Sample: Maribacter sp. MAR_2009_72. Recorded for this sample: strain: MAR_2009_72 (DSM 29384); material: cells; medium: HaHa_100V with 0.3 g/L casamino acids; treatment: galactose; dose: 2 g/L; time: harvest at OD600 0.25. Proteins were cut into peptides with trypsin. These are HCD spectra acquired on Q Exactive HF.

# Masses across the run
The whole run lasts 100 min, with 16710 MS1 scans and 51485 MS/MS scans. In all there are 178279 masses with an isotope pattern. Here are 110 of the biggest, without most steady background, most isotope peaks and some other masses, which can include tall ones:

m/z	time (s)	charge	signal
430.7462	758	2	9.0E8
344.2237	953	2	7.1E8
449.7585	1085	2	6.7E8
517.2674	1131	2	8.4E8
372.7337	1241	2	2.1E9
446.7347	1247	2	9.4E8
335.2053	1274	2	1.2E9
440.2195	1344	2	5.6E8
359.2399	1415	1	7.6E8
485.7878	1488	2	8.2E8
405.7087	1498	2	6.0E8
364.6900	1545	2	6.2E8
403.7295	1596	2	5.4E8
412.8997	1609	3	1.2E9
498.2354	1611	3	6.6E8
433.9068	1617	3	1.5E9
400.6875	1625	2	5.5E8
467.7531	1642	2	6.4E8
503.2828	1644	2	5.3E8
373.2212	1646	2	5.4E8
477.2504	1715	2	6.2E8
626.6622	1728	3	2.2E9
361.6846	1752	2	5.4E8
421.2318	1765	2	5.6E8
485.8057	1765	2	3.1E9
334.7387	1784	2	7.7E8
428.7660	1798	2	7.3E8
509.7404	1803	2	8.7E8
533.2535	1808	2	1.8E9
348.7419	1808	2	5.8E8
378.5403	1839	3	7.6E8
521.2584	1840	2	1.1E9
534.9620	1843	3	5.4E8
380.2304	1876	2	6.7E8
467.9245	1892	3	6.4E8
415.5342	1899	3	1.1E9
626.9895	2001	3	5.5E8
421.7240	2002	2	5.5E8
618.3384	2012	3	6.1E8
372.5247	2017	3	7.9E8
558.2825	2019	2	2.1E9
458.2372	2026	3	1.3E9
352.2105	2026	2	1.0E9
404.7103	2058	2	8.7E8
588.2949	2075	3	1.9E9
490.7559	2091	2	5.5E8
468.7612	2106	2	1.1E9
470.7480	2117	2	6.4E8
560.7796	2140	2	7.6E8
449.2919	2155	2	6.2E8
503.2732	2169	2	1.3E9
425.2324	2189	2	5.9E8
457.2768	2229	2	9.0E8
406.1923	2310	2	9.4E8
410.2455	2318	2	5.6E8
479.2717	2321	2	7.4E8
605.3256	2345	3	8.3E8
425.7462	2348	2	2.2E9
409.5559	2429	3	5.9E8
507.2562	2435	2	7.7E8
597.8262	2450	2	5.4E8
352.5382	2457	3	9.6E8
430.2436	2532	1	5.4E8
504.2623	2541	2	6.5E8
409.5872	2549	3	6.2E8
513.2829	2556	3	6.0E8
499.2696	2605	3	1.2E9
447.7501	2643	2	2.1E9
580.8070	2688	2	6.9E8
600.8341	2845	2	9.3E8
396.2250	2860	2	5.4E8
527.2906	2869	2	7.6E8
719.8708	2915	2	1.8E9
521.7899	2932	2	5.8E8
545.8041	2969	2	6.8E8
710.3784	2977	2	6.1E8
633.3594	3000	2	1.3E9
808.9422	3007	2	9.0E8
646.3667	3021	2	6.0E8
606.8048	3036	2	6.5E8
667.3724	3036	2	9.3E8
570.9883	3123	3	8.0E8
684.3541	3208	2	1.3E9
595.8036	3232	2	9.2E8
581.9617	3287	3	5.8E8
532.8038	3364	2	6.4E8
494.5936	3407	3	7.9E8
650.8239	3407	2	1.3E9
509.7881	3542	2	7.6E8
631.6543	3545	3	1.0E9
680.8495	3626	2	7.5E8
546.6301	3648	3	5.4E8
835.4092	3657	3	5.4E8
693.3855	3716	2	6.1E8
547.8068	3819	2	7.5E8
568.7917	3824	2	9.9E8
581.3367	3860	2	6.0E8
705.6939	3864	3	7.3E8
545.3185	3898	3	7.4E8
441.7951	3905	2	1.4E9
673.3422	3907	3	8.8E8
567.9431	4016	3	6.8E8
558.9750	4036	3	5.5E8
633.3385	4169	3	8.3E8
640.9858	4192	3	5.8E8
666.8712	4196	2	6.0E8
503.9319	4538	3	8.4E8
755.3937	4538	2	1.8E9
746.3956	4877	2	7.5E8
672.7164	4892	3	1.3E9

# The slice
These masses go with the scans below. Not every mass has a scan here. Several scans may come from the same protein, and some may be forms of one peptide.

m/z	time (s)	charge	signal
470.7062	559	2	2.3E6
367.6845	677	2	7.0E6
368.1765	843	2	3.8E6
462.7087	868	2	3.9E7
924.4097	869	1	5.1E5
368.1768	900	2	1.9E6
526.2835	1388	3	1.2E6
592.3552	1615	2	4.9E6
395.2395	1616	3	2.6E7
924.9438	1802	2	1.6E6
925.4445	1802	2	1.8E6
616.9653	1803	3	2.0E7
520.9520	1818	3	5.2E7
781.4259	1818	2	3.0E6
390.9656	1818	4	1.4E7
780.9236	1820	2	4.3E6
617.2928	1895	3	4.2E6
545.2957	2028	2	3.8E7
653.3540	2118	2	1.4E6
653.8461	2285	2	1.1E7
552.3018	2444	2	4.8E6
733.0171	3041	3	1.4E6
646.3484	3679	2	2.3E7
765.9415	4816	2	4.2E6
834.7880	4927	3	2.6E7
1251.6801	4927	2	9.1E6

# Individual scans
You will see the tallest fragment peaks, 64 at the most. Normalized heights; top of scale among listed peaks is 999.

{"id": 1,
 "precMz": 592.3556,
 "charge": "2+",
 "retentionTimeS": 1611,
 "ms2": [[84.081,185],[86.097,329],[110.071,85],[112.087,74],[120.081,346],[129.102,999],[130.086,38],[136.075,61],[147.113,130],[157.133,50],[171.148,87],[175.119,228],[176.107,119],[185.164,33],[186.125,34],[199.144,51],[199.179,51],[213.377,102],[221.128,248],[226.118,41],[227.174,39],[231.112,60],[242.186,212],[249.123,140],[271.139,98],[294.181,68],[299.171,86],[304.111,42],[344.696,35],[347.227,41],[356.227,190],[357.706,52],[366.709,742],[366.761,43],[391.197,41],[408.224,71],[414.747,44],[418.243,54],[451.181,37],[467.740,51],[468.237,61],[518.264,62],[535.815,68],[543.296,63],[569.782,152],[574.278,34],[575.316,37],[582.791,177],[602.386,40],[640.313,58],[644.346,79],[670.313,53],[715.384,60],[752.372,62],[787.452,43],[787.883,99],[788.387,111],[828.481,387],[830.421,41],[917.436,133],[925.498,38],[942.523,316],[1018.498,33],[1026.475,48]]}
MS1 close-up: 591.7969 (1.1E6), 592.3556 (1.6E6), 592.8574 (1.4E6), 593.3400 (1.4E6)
Match: IKNPEAALTVK
Reliability: high
Could also be: nothing close
Protein: DUF2892 domain-containing protein (SAMN05192540_3445, A0A1H4TE57, Maribacter dokdonensis)
Interpreted peaks:
147.113 → y1
347.227 → y3
602.386 → y6
828.481 → y8
414.747 → y8^2+
942.523 → y9
535.815 → y10^2+
242.186 → b2
356.227 → b3
129.102 → y1-H2O
130.086 → y1-NH3
357.706 → y7-NH3^2+
925.498 → y9-NH3
84.081 → imm(K-NH3)
86.097 → imm(L/I)

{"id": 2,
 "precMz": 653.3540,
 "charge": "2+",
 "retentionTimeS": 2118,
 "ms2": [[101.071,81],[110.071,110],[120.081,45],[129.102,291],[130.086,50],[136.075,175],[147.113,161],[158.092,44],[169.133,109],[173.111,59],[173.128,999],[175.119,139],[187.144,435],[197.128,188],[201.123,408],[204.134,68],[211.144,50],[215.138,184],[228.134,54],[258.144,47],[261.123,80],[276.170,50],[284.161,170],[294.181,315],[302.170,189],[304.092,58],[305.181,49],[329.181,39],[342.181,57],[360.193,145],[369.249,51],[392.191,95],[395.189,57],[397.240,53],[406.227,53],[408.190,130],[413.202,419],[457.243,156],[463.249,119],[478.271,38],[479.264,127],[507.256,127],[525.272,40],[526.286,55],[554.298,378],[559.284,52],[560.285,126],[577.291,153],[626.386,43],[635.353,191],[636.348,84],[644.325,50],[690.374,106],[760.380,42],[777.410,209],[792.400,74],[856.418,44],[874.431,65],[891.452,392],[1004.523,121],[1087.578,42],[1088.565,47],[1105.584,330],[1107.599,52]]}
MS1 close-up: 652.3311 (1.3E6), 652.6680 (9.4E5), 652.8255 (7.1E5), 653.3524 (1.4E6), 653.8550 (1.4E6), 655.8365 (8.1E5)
Match: TVTLNSLNGTTGK
Reliability: high
Could also be: nothing close
Interpreted peaks:
147.113 → y1
204.134 → y2
305.181 → y3
406.227 → y4
463.249 → y5
577.291 → y6
690.374 → y7
777.410 → y8
891.452 → y9
1105.584 → y11
201.123 → b2
302.170 → b3
129.102 → y1-H2O
130.086 → y1-NH3
559.284 → y6-H2O
760.380 → y8-NH3
874.431 → y9-NH3
1087.578 → y11-H2O
1088.565 → y11-NH3
284.161 → b3-H2O
397.240 → b4-H2O
173.128 → a2
187.144 → TL-CO internal
197.128 → TL-H2O internal
215.138 → TL internal
228.134 → LN internal
329.181 → TLN internal

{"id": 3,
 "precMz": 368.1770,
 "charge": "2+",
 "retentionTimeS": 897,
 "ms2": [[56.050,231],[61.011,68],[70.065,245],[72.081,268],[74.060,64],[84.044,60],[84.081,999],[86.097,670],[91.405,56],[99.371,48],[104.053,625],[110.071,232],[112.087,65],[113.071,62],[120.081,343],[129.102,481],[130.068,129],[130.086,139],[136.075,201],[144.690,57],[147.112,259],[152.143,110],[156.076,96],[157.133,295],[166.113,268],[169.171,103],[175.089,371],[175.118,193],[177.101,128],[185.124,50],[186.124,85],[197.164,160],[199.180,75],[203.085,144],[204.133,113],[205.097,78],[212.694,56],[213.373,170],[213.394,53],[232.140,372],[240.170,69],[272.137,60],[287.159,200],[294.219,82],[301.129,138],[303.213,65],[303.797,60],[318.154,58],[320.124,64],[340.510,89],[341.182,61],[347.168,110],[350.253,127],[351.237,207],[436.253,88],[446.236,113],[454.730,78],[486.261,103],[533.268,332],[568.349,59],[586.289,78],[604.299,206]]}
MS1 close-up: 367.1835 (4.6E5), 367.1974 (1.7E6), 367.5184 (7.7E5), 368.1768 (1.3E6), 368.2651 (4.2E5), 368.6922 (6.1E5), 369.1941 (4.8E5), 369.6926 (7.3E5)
Match: MASVN(deam)GR
Reliability: high
Could also be: nothing close
Protein: Large ribosomal subunit protein bL34 (rpmH, A0A1H4TDW8, Maribacter dokdonensis)
Interpreted peaks:
175.118 → y1
232.140 → y2
347.168 → y3
446.236 → y4
533.268 → y5
604.299 → y6
203.085 → b2
586.289 → y6-H2O
175.089 → a2
72.081 → imm(V)
104.053 → imm(M)
112.087 → imm(R-NH3)

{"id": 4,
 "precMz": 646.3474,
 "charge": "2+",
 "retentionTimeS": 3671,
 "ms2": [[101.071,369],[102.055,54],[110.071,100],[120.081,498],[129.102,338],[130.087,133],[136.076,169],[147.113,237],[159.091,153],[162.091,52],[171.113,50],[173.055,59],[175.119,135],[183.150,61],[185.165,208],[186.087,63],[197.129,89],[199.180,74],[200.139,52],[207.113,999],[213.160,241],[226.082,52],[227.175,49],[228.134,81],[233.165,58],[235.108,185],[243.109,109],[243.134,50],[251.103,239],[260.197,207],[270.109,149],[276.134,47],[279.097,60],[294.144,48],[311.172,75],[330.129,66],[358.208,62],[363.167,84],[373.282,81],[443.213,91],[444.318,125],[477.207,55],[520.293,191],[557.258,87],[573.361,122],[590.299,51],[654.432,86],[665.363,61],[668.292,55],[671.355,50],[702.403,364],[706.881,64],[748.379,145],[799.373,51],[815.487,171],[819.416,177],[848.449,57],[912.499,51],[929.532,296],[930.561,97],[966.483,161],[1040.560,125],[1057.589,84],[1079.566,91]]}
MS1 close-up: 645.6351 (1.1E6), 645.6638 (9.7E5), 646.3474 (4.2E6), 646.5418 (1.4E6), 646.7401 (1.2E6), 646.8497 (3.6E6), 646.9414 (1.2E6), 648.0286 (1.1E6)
Match: SFQNIEEAILK
Reliability: high
Could also be: nothing close
Interpreted peaks:
147.113 → y1
260.197 → y2
373.282 → y3
444.318 → y4
573.361 → y5
702.403 → y6
815.487 → y7
929.532 → y8
1057.589 → y9
235.108 → b2
363.167 → b3
477.207 → b4
590.299 → b5
129.102 → y1-H2O
130.087 → y1-NH3
912.499 → y8-NH3
1040.560 → y9-NH3
520.293 → y9-H2O^2+
207.113 → a2
199.180 → IL-CO internal
200.139 → NI-CO internal
227.175 → IL internal
228.134 → NI internal
243.109 → QN internal
243.134 → IE internal
276.134 → FQ internal
330.129 → EEA internal
443.213 → IEEA internal
101.071 → imm(Q)
102.055 → imm(E)
120.081 → imm(F)
Apparently also in the isolation window: LVLFATGMGNIR [z=2] - y1 175.119, b2 213.160, y7 748.379, y8 819.416, y9 966.483, y10 1079.566

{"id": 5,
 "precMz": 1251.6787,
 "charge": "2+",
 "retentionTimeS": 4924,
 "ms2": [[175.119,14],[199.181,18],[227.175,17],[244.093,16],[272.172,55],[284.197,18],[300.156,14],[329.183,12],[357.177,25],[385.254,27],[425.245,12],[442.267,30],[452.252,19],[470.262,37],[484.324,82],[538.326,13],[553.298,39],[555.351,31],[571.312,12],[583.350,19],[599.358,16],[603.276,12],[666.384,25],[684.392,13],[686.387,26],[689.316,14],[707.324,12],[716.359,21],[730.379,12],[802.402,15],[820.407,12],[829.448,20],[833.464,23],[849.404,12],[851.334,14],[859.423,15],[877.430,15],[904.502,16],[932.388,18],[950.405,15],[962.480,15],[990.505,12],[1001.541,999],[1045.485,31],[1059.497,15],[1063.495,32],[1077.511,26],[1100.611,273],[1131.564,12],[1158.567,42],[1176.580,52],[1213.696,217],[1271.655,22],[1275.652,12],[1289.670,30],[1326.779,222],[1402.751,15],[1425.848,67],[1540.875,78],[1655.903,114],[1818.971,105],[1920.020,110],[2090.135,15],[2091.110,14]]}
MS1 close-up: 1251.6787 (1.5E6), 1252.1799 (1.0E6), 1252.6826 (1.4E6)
Match: ILGEGLTYDDVLLVPAFSDVLPR
Reliability: high
Could also be: nothing close
Interpreted peaks:
175.119 → y1
272.172 → y2
385.254 → y3
484.324 → y4
599.358 → y5
686.387 → y6
833.464 → y7
904.502 → y8
1001.541 → y9
1100.611 → y10
1213.696 → y11
1326.779 → y12
1425.848 → y13
1540.875 → y14
1655.903 → y15
1818.971 → y16
1920.020 → y17
2090.135 → y19
227.175 → b2
284.197 → b3
470.262 → b5
583.350 → b6
684.392 → b7
962.480 → b9
1077.511 → b10
1176.580 → b11
1289.670 → b12
1402.751 → b13
452.252 → b5-H2O
666.384 → b7-H2O
829.448 → b8-H2O
1059.497 → b10-H2O
1158.567 → b11-H2O
1271.655 → b12-H2O
199.181 → a2
442.267 → a5
555.351 → a6
244.093 → GEG internal
300.156 → LGE internal
357.177 → LGEG internal

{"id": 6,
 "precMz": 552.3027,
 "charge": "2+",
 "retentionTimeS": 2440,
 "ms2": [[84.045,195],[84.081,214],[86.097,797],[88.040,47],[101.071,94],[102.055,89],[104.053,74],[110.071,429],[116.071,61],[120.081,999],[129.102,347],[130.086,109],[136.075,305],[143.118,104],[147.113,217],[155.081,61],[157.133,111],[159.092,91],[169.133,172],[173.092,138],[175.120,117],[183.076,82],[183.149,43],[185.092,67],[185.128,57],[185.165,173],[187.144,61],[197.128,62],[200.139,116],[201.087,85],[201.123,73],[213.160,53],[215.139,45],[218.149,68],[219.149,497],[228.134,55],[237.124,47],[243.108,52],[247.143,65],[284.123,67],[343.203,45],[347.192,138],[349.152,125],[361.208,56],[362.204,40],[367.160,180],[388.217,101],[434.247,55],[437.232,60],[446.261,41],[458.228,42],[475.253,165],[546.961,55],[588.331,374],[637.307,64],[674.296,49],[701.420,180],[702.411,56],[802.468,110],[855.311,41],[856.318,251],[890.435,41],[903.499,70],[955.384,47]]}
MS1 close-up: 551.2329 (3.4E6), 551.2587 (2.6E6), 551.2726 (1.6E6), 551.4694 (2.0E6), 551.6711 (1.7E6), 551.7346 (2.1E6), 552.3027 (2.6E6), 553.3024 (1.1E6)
Match: EATTLLNE(me)AK
Reliability: fairly high
Could also be: nothing close
Protein: DUF2892 domain-containing protein (SAMN05192540_3445, A0A1H4TE57, Maribacter dokdonensis)
Interpreted peaks:
147.113 → y1
218.149 → y2
361.208 → y3
475.253 → y4
588.331 → y5
701.420 → y6
802.468 → y7
903.499 → y8
201.087 → b2
129.102 → y1-H2O
130.086 → y1-NH3
200.139 → y2-H2O
201.123 → y2-NH3
343.203 → y3-H2O
458.228 → y4-NH3
183.076 → b2-H2O
284.123 → b3-H2O
102.055 → a1
173.092 → a2
84.045 → imm(E-H2O)
84.081 → imm(K-NH3)
86.097 → imm(L/I)

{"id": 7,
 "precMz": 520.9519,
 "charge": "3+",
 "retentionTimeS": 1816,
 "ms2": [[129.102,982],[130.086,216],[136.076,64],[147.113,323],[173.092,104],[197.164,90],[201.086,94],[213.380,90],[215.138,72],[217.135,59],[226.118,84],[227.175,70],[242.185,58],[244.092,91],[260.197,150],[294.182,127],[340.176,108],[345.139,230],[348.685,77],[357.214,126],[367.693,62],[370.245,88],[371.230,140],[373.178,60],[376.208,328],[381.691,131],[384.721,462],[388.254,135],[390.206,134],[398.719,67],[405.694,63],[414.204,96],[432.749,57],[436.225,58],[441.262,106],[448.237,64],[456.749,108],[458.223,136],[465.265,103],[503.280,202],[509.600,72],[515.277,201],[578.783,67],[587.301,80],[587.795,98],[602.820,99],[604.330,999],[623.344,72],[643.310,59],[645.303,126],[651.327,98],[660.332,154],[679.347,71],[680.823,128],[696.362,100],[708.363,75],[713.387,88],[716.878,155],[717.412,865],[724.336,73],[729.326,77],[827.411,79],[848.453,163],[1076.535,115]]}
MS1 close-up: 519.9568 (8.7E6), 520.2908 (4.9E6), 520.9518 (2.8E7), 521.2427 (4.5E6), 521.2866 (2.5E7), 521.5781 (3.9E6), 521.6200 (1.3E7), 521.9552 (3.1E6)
Match: KLDKNNMLTDQIK
Reliability: high
Could also be: nothing close
Protein: DUF2892 domain-containing protein (SAMN05192540_3445, A0A1H4TE57, Maribacter dokdonensis)
Interpreted peaks:
147.113 → y1
260.197 → y2
388.254 → y3
503.280 → y4
604.330 → y5
717.412 → y6
848.453 → y7
1076.535 → y9
602.820 → y10^2+
660.332 → y11^2+
716.878 → y12^2+
242.185 → b2
357.214 → b3
713.387 → b6
587.301 → b10^2+
651.327 → b11^2+
129.102 → y1-H2O
130.086 → y1-NH3
370.245 → y3-H2O
371.230 → y3-NH3
708.363 → y12-NH3^2+
696.362 → b6-NH3
348.685 → b6-NH3^2+
827.411 → b7-NH3
414.204 → b7-NH3^2+
578.783 → b10-NH3^2+
515.277 → prec-NH3^3+
215.138 → LT internal
244.092 → DQ internal
345.139 → TDQ internal
458.223 → LTDQ internal

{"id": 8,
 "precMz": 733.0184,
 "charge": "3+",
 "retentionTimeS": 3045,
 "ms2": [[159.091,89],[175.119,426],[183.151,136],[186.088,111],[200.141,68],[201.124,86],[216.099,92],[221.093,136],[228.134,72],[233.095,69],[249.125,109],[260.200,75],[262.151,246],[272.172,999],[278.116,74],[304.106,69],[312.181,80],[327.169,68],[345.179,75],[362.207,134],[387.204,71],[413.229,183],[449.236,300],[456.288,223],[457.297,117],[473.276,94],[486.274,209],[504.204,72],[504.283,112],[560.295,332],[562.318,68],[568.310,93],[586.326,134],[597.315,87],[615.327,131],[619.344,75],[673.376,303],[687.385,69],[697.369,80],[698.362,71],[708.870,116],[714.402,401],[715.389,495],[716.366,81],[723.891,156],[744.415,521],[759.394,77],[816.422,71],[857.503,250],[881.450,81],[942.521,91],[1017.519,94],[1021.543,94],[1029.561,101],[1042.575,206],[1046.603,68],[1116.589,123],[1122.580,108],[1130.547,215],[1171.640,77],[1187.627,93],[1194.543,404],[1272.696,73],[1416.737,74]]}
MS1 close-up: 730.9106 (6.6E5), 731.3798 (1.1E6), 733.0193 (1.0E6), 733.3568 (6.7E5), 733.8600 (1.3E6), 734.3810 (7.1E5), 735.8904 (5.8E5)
Match: none found

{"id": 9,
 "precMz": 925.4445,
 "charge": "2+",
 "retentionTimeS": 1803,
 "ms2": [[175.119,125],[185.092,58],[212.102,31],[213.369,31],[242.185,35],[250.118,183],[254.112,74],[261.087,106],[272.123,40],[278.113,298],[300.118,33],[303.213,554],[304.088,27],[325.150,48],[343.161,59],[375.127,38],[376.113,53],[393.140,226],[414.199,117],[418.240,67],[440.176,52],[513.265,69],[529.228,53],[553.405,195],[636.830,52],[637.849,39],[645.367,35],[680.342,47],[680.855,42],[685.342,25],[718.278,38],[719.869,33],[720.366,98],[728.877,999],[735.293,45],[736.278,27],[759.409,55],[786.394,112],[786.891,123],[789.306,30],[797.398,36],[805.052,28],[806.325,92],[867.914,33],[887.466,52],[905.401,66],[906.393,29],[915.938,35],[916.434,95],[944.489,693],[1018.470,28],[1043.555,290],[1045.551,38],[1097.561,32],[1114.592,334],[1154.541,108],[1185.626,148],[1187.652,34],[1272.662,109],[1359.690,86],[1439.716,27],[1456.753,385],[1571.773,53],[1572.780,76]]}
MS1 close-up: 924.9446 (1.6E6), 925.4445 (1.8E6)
Match: NYDPSSAAVGQNNIDKR with an M+1 precursor
Reliability: high
Could also be: nothing close
Interpreted peaks:
175.119 → y1
303.213 → y2
418.240 → y3
645.367 → y5
759.409 → y6
887.466 → y7
944.489 → y8
1043.555 → y9
1114.592 → y10
1185.626 → y11
1272.662 → y12
636.830 → y12^2+
1359.690 → y13
1456.753 → y14
728.877 → y14^2+
1571.773 → y15
786.394 → y15^2+
867.914 → y16^2+
278.113 → b2
393.140 → b3
735.293 → b7
806.325 → b8
905.401 → b9
1097.561 → y10-NH3
1439.716 → y14-NH3
719.869 → y14-H2O^2+
720.366 → y14-NH3^2+
261.087 → b2-NH3
375.127 → b3-H2O
376.113 → b3-NH3
789.306 → b8-NH3
250.118 → a2
915.938 → prec-H2O^2+
916.434 → prec-NH3^2+
185.092 → PS internal
254.112 → PSS-H2O internal
272.123 → PSS internal
300.118 → DPS internal
343.161 → NID internal
414.199 → PSSAA internal
513.265 → PSSAAV internal
786.891 → y15^2+ 13C
1572.780 → y15 13C

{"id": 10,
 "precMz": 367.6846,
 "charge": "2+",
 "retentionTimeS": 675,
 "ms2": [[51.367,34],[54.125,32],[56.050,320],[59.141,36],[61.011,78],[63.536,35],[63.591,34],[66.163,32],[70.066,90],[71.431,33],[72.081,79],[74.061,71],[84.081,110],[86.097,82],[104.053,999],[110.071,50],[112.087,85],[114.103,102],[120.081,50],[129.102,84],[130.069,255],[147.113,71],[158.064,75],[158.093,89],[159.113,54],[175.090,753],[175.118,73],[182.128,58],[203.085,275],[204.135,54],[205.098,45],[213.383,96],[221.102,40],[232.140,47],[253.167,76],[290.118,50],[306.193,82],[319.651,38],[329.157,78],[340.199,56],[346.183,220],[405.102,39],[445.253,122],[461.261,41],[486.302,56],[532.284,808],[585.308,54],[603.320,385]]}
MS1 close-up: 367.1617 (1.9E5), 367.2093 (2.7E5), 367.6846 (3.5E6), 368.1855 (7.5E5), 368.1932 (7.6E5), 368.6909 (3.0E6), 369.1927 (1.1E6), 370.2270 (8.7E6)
Against scan 3, the neutral mass is about 0.98 Da lighter. Recurring here: that scan's b2, y1 and y2. Moved by the same mass: that scan's y3 to 346.183, y4 to 445.253, y5 to 532.284, y6 to 603.320.
Match: MASVNGR
Reliability: high
Could also be: nothing close
Protein: Large ribosomal subunit protein bL34 (rpmH, A0A1H4TDW8, Maribacter dokdonensis)
Interpreted peaks:
175.118 → y1
232.140 → y2
346.183 → y3
445.253 → y4
532.284 → y5
603.320 → y6
203.085 → b2
290.118 → b3
158.093 → y1-NH3
329.157 → y3-NH3
585.308 → y6-H2O
175.090 → a2
72.081 → imm(V)
104.053 → imm(M)
112.087 → imm(R-NH3)

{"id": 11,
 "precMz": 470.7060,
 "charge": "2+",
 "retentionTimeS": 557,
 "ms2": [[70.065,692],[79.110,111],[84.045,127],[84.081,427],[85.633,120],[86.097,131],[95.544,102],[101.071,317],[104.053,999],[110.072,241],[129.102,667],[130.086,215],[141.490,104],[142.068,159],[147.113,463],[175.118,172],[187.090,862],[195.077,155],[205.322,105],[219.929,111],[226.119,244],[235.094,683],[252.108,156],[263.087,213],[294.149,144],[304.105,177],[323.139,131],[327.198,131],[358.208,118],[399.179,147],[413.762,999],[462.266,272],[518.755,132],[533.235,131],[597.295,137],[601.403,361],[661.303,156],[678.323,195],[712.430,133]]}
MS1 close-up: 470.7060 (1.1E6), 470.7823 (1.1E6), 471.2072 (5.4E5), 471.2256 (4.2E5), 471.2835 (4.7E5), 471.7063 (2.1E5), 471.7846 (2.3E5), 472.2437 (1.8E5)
Match: MMQQQM(ox)K
Reliability: fairly high
Could also be: nothing close
Protein: DUF2892 domain-containing protein (SAMN05192540_3445, A0A1H4TE57, Maribacter dokdonensis)
Interpreted peaks:
147.113 → y1
294.149 → y2
678.323 → y5
263.087 → b2
129.102 → y1-H2O
130.086 → y1-NH3
358.208 → y3-CH4SO
533.235 → y4-NH3
661.303 → y5-NH3
235.094 → a2
84.045 → imm(Q-NH3)
84.081 → imm(K-NH3)
101.071 → imm(Q)
104.053 → imm(M)

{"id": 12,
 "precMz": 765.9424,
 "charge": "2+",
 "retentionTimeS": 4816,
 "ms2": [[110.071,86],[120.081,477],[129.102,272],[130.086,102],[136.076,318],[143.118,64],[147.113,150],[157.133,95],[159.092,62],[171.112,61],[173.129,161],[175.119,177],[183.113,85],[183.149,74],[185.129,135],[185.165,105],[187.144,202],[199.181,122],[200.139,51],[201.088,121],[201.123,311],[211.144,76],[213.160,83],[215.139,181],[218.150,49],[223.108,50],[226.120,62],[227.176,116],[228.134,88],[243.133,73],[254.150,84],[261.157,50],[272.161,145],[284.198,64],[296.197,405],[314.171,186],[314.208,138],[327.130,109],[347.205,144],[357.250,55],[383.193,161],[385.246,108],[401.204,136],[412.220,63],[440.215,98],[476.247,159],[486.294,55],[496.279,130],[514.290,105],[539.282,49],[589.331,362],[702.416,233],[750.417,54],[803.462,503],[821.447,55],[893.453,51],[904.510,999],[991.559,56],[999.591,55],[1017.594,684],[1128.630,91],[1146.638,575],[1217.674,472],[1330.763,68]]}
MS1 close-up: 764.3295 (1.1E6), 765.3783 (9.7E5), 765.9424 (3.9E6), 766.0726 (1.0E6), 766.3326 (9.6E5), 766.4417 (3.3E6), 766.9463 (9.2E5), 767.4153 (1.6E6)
Match: LSLAELTTILETAR
Reliability: high
Could also be: nothing close
Interpreted peaks:
175.119 → y1
347.205 → y3
476.247 → y4
589.331 → y5
702.416 → y6
803.462 → y7
904.510 → y8
1017.594 → y9
1146.638 → y10
1217.674 → y11
1330.763 → y12
201.123 → b2
314.208 → b3
385.246 → b4
514.290 → b5
999.591 → y9-H2O
1128.630 → y10-H2O
183.113 → b2-H2O
296.197 → b3-H2O
496.279 → b5-H2O
173.129 → a2
357.250 → a4
486.294 → a5
157.133 → LA-CO internal
185.129 → LA internal
187.144 → LT-CO internal
199.181 → IL-CO internal
201.088 → AE internal
215.139 → LT internal
227.176 → IL internal
243.133 → EL internal
254.150 → SLA-H2O internal
272.161 → SLA internal
314.171 → LAE internal
401.204 → SLAE internal

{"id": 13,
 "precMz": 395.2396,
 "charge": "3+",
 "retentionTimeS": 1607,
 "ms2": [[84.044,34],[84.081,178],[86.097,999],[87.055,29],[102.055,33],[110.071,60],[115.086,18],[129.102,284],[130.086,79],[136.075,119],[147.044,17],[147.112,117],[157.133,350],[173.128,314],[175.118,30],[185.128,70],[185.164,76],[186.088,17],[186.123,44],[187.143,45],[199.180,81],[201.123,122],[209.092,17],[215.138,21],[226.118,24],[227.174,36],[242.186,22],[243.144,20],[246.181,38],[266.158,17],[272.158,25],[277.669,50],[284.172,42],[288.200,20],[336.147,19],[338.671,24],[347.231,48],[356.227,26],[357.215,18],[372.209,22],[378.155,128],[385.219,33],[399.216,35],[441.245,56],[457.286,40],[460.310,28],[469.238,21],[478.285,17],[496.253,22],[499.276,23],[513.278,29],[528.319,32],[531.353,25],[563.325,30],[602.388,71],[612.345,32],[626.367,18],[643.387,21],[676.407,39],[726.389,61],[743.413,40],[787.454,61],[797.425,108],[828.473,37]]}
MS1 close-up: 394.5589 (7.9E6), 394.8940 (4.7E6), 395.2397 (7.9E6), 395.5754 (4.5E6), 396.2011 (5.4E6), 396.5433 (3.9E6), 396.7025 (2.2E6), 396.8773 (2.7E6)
The same neutral mass as scan 1, in a different charge state and at about the same time. Shared peaks include that scan's b2, b3, y1, y3, y6 and y8.
Match: IKNPEAALTVK
Reliability: high
Could also be: nothing close
Protein: DUF2892 domain-containing protein (SAMN05192540_3445, A0A1H4TE57, Maribacter dokdonensis)
Interpreted peaks:
147.112 → y1
246.181 → y2
347.231 → y3
460.310 → y4
531.353 → y5
602.388 → y6
828.473 → y8
242.186 → b2
356.227 → b3
129.102 → y1-H2O
130.086 → y1-NH3
357.215 → y7-H2O^2+
469.238 → KNPE internal
84.044 → imm(E-H2O)
84.081 → imm(K-NH3)
86.097 → imm(L/I)
87.055 → imm(N)
102.055 → imm(E)
Apparently also in the isolation window: AISLANVQTHK [z=3] - b2 185.128, b3 272.158, y2 284.172, y3 385.219, y4 513.278, y5 612.345, y6 726.389, y7 797.425

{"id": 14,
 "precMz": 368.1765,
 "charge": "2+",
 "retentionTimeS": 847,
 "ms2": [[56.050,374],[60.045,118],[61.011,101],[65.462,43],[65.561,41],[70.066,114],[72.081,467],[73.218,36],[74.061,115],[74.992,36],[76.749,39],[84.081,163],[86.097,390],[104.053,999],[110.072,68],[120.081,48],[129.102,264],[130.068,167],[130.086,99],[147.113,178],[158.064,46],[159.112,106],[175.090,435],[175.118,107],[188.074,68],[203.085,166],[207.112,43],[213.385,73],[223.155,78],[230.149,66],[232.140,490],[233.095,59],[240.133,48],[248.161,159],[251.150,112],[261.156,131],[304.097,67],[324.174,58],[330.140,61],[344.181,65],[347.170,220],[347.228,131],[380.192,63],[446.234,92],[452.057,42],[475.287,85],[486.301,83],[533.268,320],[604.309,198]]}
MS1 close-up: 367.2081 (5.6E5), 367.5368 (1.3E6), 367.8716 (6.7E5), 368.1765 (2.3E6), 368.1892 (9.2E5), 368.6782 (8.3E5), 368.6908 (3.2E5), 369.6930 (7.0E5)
The same precursor as scan 3. Recurring here: scan 3's b2, y1, y2, y3, y4, y5 and y6.
Match: MASVN(deam)GR
Reliability: high
Could also be: nothing close
Protein: Large ribosomal subunit protein bL34 (rpmH, A0A1H4TDW8, Maribacter dokdonensis)
Interpreted peaks:
175.118 → y1
232.140 → y2
347.170 → y3
446.234 → y4
533.268 → y5
604.309 → y6
203.085 → b2
330.140 → y3-NH3
175.090 → a2
60.045 → imm(S)
72.081 → imm(V)
104.053 → imm(M)

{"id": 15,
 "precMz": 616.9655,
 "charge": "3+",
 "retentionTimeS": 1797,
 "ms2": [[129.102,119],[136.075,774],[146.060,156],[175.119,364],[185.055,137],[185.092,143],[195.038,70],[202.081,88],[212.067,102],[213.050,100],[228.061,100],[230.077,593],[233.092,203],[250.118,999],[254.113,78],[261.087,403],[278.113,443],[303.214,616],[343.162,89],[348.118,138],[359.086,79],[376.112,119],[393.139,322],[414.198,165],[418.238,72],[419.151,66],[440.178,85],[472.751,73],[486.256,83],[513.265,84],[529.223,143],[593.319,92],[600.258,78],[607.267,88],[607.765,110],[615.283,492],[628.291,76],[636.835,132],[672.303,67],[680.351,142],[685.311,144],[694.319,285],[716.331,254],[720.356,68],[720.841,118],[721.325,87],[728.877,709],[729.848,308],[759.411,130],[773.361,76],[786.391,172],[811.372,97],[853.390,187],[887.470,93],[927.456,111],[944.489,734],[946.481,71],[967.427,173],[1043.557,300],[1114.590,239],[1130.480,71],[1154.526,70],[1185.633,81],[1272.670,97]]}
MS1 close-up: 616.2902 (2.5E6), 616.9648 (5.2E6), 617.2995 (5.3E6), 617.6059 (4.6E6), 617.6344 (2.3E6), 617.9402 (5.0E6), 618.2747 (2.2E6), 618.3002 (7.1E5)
Match: NYDPSSAAVGQNNIDKR
Reliability: high
Could also be: nothing close
Interpreted peaks:
175.119 → y1
303.214 → y2
418.238 → y3
759.411 → y6
887.470 → y7
944.489 → y8
472.751 → y8^2+
1043.557 → y9
1114.590 → y10
1185.633 → y11
593.319 → y11^2+
1272.670 → y12
636.835 → y12^2+
680.351 → y13^2+
728.877 → y14^2+
486.256 → y14^3+
786.391 → y15^2+
278.113 → b2
393.139 → b3
927.456 → y8-NH3
261.087 → b2-NH3
376.112 → b3-NH3
250.118 → a2
185.092 → PS internal
343.162 → NID internal
414.198 → PSSAA internal
513.265 → PSSAAV internal
136.075 → imm(Y)
Apparently also in the isolation window: DNYAGVTYNHTPNNDR [z=3] - b2 230.077, y5 615.283, y6 716.331, y7 853.390, y8 967.427

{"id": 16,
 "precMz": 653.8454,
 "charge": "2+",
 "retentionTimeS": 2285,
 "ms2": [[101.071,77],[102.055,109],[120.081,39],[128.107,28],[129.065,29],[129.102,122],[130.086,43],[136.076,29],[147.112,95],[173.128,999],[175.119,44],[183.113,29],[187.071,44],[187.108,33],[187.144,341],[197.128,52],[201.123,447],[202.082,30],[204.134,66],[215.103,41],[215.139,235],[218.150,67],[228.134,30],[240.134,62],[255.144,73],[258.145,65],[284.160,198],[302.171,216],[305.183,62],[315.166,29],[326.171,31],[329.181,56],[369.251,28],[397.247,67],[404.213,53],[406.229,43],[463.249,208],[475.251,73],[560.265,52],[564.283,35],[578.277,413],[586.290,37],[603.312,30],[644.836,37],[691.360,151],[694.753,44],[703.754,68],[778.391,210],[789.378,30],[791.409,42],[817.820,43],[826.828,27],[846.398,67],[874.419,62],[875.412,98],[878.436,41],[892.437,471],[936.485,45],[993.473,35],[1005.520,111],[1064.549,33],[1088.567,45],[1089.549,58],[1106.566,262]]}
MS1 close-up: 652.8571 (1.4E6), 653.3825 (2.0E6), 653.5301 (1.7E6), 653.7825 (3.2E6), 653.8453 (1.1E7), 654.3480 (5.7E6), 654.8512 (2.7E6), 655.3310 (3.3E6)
Compared with scan 2, the neutral mass is about 0.98 Da heavier. Shared peaks include scan 2's b2, b3, y1, y2, y3, y4 and y5. Moved by the same mass: scan 2's y6 to 578.277, y7 to 691.360, y8 to 778.391, y9 to 892.437, y11 to 1106.566.
Match: TVTLNSLN(deam)GTTGK
Reliability: high
Could also be: nothing close
Interpreted peaks:
147.112 → y1
204.134 → y2
305.183 → y3
406.229 → y4
463.249 → y5
578.277 → y6
691.360 → y7
778.391 → y8
892.437 → y9
1005.520 → y10
1106.566 → y11
201.123 → b2
302.171 → b3
129.102 → y1-H2O
130.086 → y1-NH3
187.108 → y2-NH3
560.265 → y6-H2O
874.419 → y9-H2O
875.412 → y9-NH3
1089.549 → y11-NH3
183.113 → b2-H2O
284.160 → b3-H2O
397.247 → b4-H2O
173.128 → a2
644.836 → prec-H2O^2+
187.144 → TL-CO internal
197.128 → TL-H2O internal
202.082 → NS internal
215.139 → TL internal
228.134 → LN internal
315.166 → LNS internal
329.181 → TLN internal

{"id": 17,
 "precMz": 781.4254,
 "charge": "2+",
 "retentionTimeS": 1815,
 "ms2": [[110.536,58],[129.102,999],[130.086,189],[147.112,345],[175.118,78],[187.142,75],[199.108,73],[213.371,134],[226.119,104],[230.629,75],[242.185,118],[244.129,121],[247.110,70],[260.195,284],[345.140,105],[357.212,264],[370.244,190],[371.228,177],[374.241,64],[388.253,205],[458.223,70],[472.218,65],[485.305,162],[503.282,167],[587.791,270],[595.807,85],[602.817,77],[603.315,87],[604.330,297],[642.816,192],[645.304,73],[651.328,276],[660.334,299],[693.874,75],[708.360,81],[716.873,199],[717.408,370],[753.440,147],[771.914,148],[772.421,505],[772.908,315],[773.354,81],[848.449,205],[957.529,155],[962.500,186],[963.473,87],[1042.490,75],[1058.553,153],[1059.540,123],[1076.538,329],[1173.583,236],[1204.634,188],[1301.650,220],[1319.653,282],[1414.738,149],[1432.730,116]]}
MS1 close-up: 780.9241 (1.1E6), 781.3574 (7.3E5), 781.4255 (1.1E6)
Match: KLDKNNMLTDQIK with an M+1 precursor
Reliability: high
Could also be: nothing close
Protein: DUF2892 domain-containing protein (SAMN05192540_3445, A0A1H4TE57, Maribacter dokdonensis)
Interpreted peaks:
147.112 → y1
260.195 → y2
388.253 → y3
503.282 → y4
604.330 → y5
717.408 → y6
848.449 → y7
962.500 → y8
1076.538 → y9
1204.634 → y10
602.817 → y10^2+
1319.653 → y11
660.334 → y11^2+
1432.730 → y12
716.873 → y12^2+
242.185 → b2
357.212 → b3
485.305 → b4
957.529 → b8
1058.553 → b9
1173.583 → b10
1301.650 → b11
651.328 → b11^2+
1414.738 → b12
129.102 → y1-H2O
130.086 → y1-NH3
370.244 → y3-H2O
371.228 → y3-NH3
708.360 → y12-NH3^2+
642.816 → b11-NH3^2+
771.914 → prec-H2O^2+
772.421 → prec-NH3^2+
244.129 → DK internal
345.140 → TDQ internal
458.223 → LTDQ internal
603.315 → y10^2+ 13C

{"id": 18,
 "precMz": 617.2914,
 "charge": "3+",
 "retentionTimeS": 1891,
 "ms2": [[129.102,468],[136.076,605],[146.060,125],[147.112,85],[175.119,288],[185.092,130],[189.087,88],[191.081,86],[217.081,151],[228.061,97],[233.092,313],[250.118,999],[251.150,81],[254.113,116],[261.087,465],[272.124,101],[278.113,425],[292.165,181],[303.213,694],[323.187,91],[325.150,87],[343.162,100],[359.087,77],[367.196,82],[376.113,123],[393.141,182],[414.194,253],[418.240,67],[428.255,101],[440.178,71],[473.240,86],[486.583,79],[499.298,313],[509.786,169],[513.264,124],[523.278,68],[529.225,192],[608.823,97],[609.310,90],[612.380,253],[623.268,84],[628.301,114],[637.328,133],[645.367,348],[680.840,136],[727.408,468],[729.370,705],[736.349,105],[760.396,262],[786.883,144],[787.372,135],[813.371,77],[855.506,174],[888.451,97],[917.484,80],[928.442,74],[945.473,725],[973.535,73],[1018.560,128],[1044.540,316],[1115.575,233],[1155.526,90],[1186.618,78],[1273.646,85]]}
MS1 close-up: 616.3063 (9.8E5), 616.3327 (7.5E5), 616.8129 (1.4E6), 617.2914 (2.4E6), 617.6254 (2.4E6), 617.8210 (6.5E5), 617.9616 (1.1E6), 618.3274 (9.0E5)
Compared with scan 15, this peptide measures about 0.98 Da heavier. Recurring here: scan 15's b2, b3, y1, y2 and y3. Shifted by that mass, divided by the ion's charge: scan 15's y6 to 760.396, y7 to 888.451, y8 to 945.473, y8^2+ to 473.240, y9 to 1044.540.
Match: NYDPSSAAVGQN(deam)NIDKR
Reliability: high
Could also be: nothing close
Interpreted peaks:
175.119 → y1
303.213 → y2
418.240 → y3
645.367 → y5
323.187 → y5^2+
760.396 → y6
888.451 → y7
945.473 → y8
473.240 → y8^2+
1044.540 → y9
1115.575 → y10
1186.618 → y11
1273.646 → y12
637.328 → y12^2+
680.840 → y13^2+
729.370 → y14^2+
486.583 → y14^3+
786.883 → y15^2+
278.113 → b2
393.141 → b3
928.442 → y8-NH3
261.087 → b2-NH3
376.113 → b3-NH3
250.118 → a2
185.092 → PS internal
254.113 → PSS-H2O internal
272.124 → PSS internal
343.162 → N(deam)NI internal
414.194 → PSSAA internal
513.264 → PSSAAV internal
136.076 → imm(Y)

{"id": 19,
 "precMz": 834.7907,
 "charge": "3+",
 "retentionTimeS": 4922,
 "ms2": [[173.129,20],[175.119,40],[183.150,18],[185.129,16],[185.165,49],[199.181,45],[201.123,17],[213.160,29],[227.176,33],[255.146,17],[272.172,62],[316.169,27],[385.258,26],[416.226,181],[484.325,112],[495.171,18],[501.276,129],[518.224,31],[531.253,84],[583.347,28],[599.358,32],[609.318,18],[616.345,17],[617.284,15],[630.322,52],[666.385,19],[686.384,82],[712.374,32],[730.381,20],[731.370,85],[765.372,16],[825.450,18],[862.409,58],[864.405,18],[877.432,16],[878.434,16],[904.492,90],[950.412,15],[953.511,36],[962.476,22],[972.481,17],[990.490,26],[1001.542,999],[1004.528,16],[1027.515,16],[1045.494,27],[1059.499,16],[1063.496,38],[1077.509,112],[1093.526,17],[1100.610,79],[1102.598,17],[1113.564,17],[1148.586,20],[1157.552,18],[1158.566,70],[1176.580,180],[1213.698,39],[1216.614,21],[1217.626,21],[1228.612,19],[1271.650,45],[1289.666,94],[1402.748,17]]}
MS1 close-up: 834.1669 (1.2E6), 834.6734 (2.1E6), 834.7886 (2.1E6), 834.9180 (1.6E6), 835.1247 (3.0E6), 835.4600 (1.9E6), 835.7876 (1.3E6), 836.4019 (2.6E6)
The same neutral mass as scan 5, in a different charge state and at about the same time. Shared peaks include scan 5's y3, y4, y5, y6, y8, y9, y10 and y11.
Match: ILGEGLTYDDVLLVPAFSDVLPR
Reliability: high
Could also be: nothing close
Interpreted peaks:
175.119 → y1
272.172 → y2
385.258 → y3
484.325 → y4
599.358 → y5
686.384 → y6
904.492 → y8
1001.542 → y9
501.276 → y9^2+
1100.610 → y10
1213.698 → y11
227.176 → b2
583.347 → b6
962.476 → b9
1077.509 → b10
1176.580 → b11
1289.666 → b12
1402.748 → b13
255.146 → y2-NH3
666.385 → b7-H2O
1059.499 → b10-H2O
1158.566 → b11-H2O
1271.650 → b12-H2O
199.181 → a2
1148.586 → a11
185.165 → VL-CO internal
213.160 → VL internal
316.169 → PAF internal
495.171 → TYDD internal
518.224 → PAFSD internal

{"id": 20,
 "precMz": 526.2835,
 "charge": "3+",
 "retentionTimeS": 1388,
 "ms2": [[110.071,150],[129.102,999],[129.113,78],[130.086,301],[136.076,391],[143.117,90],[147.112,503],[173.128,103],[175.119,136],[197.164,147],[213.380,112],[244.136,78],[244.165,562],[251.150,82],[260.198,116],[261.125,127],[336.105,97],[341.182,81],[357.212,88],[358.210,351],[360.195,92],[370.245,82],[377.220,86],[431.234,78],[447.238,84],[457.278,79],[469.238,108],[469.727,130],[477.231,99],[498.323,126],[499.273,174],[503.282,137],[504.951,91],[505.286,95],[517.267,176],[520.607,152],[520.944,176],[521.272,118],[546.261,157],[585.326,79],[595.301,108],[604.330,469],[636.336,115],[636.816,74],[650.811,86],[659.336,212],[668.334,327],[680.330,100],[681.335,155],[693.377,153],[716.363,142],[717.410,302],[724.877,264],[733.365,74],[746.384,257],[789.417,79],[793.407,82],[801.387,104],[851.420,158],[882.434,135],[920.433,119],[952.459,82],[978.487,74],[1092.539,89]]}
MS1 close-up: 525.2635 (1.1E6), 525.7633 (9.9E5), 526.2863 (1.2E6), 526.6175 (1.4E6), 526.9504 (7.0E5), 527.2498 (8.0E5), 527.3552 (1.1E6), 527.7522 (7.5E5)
Relative to scan 7, this peptide measures about 15.99 Da heavier. The peaks in common include that scan's b3, y1, y2, y4, y5 and y6. Shifted by that mass, divided by the ion's charge: scan 7's b10^2+ to 595.301, b11^2+ to 659.336, y9 to 1092.539, y11^2+ to 668.334, y12^2+ to 724.877.
Match: KLDKNNM(ox)LTDQIK
Reliability: high
Could also be: nothing close
Protein: DUF2892 domain-containing protein (SAMN05192540_3445, A0A1H4TE57, Maribacter dokdonensis)
Interpreted peaks:
147.112 → y1
260.198 → y2
503.282 → y4
604.330 → y5
717.410 → y6
978.487 → y8
1092.539 → y9
668.334 → y11^2+
724.877 → y12^2+
357.212 → b3
595.301 → b10^2+
659.336 → b11^2+
129.102 → y1-H2O
130.086 → y1-NH3
370.245 → y3-H2O
636.336 → y11-CH4SO^2+
716.363 → y12-NH3^2+
650.811 → b11-NH3^2+
504.951 → prec-CH4SO^3+
520.607 → prec-NH3^3+
505.286 → prec-CH4SO^3+ 13C
520.944 → prec-NH3^3+ 13C

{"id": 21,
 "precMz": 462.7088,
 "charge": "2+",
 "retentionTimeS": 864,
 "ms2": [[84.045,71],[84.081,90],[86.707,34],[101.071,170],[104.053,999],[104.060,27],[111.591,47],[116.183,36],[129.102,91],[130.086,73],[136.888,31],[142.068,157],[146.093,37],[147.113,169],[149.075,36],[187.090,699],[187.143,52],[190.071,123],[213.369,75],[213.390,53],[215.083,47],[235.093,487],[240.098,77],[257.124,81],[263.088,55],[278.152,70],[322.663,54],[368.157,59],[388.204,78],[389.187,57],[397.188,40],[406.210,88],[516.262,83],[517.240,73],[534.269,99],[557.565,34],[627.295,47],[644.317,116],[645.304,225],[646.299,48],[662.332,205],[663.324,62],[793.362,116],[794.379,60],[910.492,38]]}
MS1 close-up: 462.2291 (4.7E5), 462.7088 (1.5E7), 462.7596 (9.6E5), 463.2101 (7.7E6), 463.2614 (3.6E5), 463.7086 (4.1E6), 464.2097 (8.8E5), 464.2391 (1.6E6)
Relative to scan 11, the neutral mass is about 15.99 Da lighter. Shared peaks include scan 11's b2 and y1. Shifted by that mass: scan 11's y2 to 278.152, y5 to 662.332.
Match: MMQQQMK
Reliability: high
Could also be: nothing close
Protein: DUF2892 domain-containing protein (SAMN05192540_3445, A0A1H4TE57, Maribacter dokdonensis)
Interpreted peaks:
147.113 → y1
278.152 → y2
406.210 → y3
534.269 → y4
662.332 → y5
793.362 → y6
397.188 → y6^2+
263.088 → b2
129.102 → y1-H2O
130.086 → y1-NH3
389.187 → y3-NH3
516.262 → y4-H2O
517.240 → y4-NH3
645.304 → y5-NH3
235.093 → a2
257.124 → QQ internal
84.045 → imm(Q-NH3)
84.081 → imm(K-NH3)
101.071 → imm(Q)
104.053 → imm(M)

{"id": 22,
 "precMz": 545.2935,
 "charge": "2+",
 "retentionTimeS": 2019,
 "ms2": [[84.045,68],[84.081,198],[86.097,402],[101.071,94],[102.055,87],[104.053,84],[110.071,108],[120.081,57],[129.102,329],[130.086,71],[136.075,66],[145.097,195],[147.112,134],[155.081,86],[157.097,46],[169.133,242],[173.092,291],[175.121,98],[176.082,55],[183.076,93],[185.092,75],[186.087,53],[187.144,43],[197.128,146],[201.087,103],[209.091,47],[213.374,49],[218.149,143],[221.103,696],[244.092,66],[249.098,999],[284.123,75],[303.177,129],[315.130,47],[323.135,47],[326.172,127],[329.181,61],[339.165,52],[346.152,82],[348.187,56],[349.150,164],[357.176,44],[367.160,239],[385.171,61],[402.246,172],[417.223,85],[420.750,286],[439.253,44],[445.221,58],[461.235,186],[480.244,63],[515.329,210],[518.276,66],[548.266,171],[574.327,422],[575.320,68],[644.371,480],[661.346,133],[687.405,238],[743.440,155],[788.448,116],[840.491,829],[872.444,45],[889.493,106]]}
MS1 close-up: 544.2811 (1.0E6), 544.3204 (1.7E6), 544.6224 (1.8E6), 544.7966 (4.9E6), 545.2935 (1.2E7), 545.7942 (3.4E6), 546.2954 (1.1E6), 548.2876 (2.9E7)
Against scan 6, the neutral mass is about 14.02 Da lighter. The peaks in common include scan 6's b2, y1 and y2. Moved by the same mass: that scan's y4 to 461.235, y5 to 574.327, y6 to 687.405, y7 to 788.448, y8 to 889.493.
Match: EATTLLNEAK
Reliability: high
Could also be: nothing close
Protein: DUF2892 domain-containing protein (SAMN05192540_3445, A0A1H4TE57, Maribacter dokdonensis)
Interpreted peaks:
147.112 → y1
218.149 → y2
461.235 → y4
574.327 → y5
687.405 → y6
788.448 → y7
889.493 → y8
201.087 → b2
872.444 → b8
129.102 → y1-H2O
130.086 → y1-NH3
329.181 → y3-H2O
183.076 → b2-H2O
284.123 → b3-H2O
385.171 → b4-H2O
102.055 → a1
173.092 → a2
315.130 → NEA internal
339.165 → LNE-H2O internal
357.176 → LNE internal
84.045 → imm(E-H2O)
84.081 → imm(K-NH3)
86.097 → imm(L/I)

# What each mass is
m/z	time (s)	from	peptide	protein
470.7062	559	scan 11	MMQQQM(ox)K	DUF2892 domain-containing protein (A0A1H4TE57)
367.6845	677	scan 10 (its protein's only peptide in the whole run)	MASVNGR	rpmH (rests on one peptide)
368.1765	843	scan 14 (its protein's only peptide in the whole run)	MASVN(deam)GR	rpmH (rests on one peptide)
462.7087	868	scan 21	MMQQQMK	DUF2892 domain-containing protein (A0A1H4TE57)
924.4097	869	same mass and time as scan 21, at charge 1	MMQQQMK	DUF2892 domain-containing protein (A0A1H4TE57)
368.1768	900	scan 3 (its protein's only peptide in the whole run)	MASVN(deam)GR	rpmH (rests on one peptide)
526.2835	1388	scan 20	KLDKNNM(ox)LTDQIK	DUF2892 domain-containing protein (A0A1H4TE57)
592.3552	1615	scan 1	IKNPEAALTVK	DUF2892 domain-containing protein (A0A1H4TE57)
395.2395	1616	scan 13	IKNPEAALTVK	DUF2892 domain-containing protein (A0A1H4TE57)
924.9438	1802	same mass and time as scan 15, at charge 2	NYDPSSAAVGQNNIDKR	-
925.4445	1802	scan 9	NYDPSSAAVGQNNIDKR with an M+1 precursor	-
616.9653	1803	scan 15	NYDPSSAAVGQNNIDKR	-
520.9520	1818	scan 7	KLDKNNMLTDQIK	DUF2892 domain-containing protein (A0A1H4TE57)
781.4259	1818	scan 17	KLDKNNMLTDQIK with an M+1 precursor	DUF2892 domain-containing protein (A0A1H4TE57)
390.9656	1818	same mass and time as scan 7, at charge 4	KLDKNNMLTDQIK	DUF2892 domain-containing protein (A0A1H4TE57)
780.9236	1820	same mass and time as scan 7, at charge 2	KLDKNNMLTDQIK	DUF2892 domain-containing protein (A0A1H4TE57)
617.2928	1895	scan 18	NYDPSSAAVGQN(deam)NIDKR	-
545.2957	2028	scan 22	EATTLLNEAK	DUF2892 domain-containing protein (A0A1H4TE57)
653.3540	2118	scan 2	TVTLNSLNGTTGK	-
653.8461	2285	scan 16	TVTLNSLN(deam)GTTGK	-
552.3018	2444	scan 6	EATTLLNE(me)AK	DUF2892 domain-containing protein (A0A1H4TE57)
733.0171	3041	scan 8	unassigned	-
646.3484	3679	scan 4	SFQNIEEAILK	-
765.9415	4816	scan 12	LSLAELTTILETAR	-
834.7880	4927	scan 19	ILGEGLTYDDVLLVPAFSDVLPR	-
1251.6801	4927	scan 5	ILGEGLTYDDVLLVPAFSDVLPR	-

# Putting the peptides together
- Scans 1, 6, 7, 11, 13, 17, 20, 21 and 22: 4 peptides of DUF2892 domain-containing protein (SAMN05192540_3445, A0A1H4TE57, Maribacter dokdonensis). These scans cover residues 72-82 and 140-169 of its 171 residues.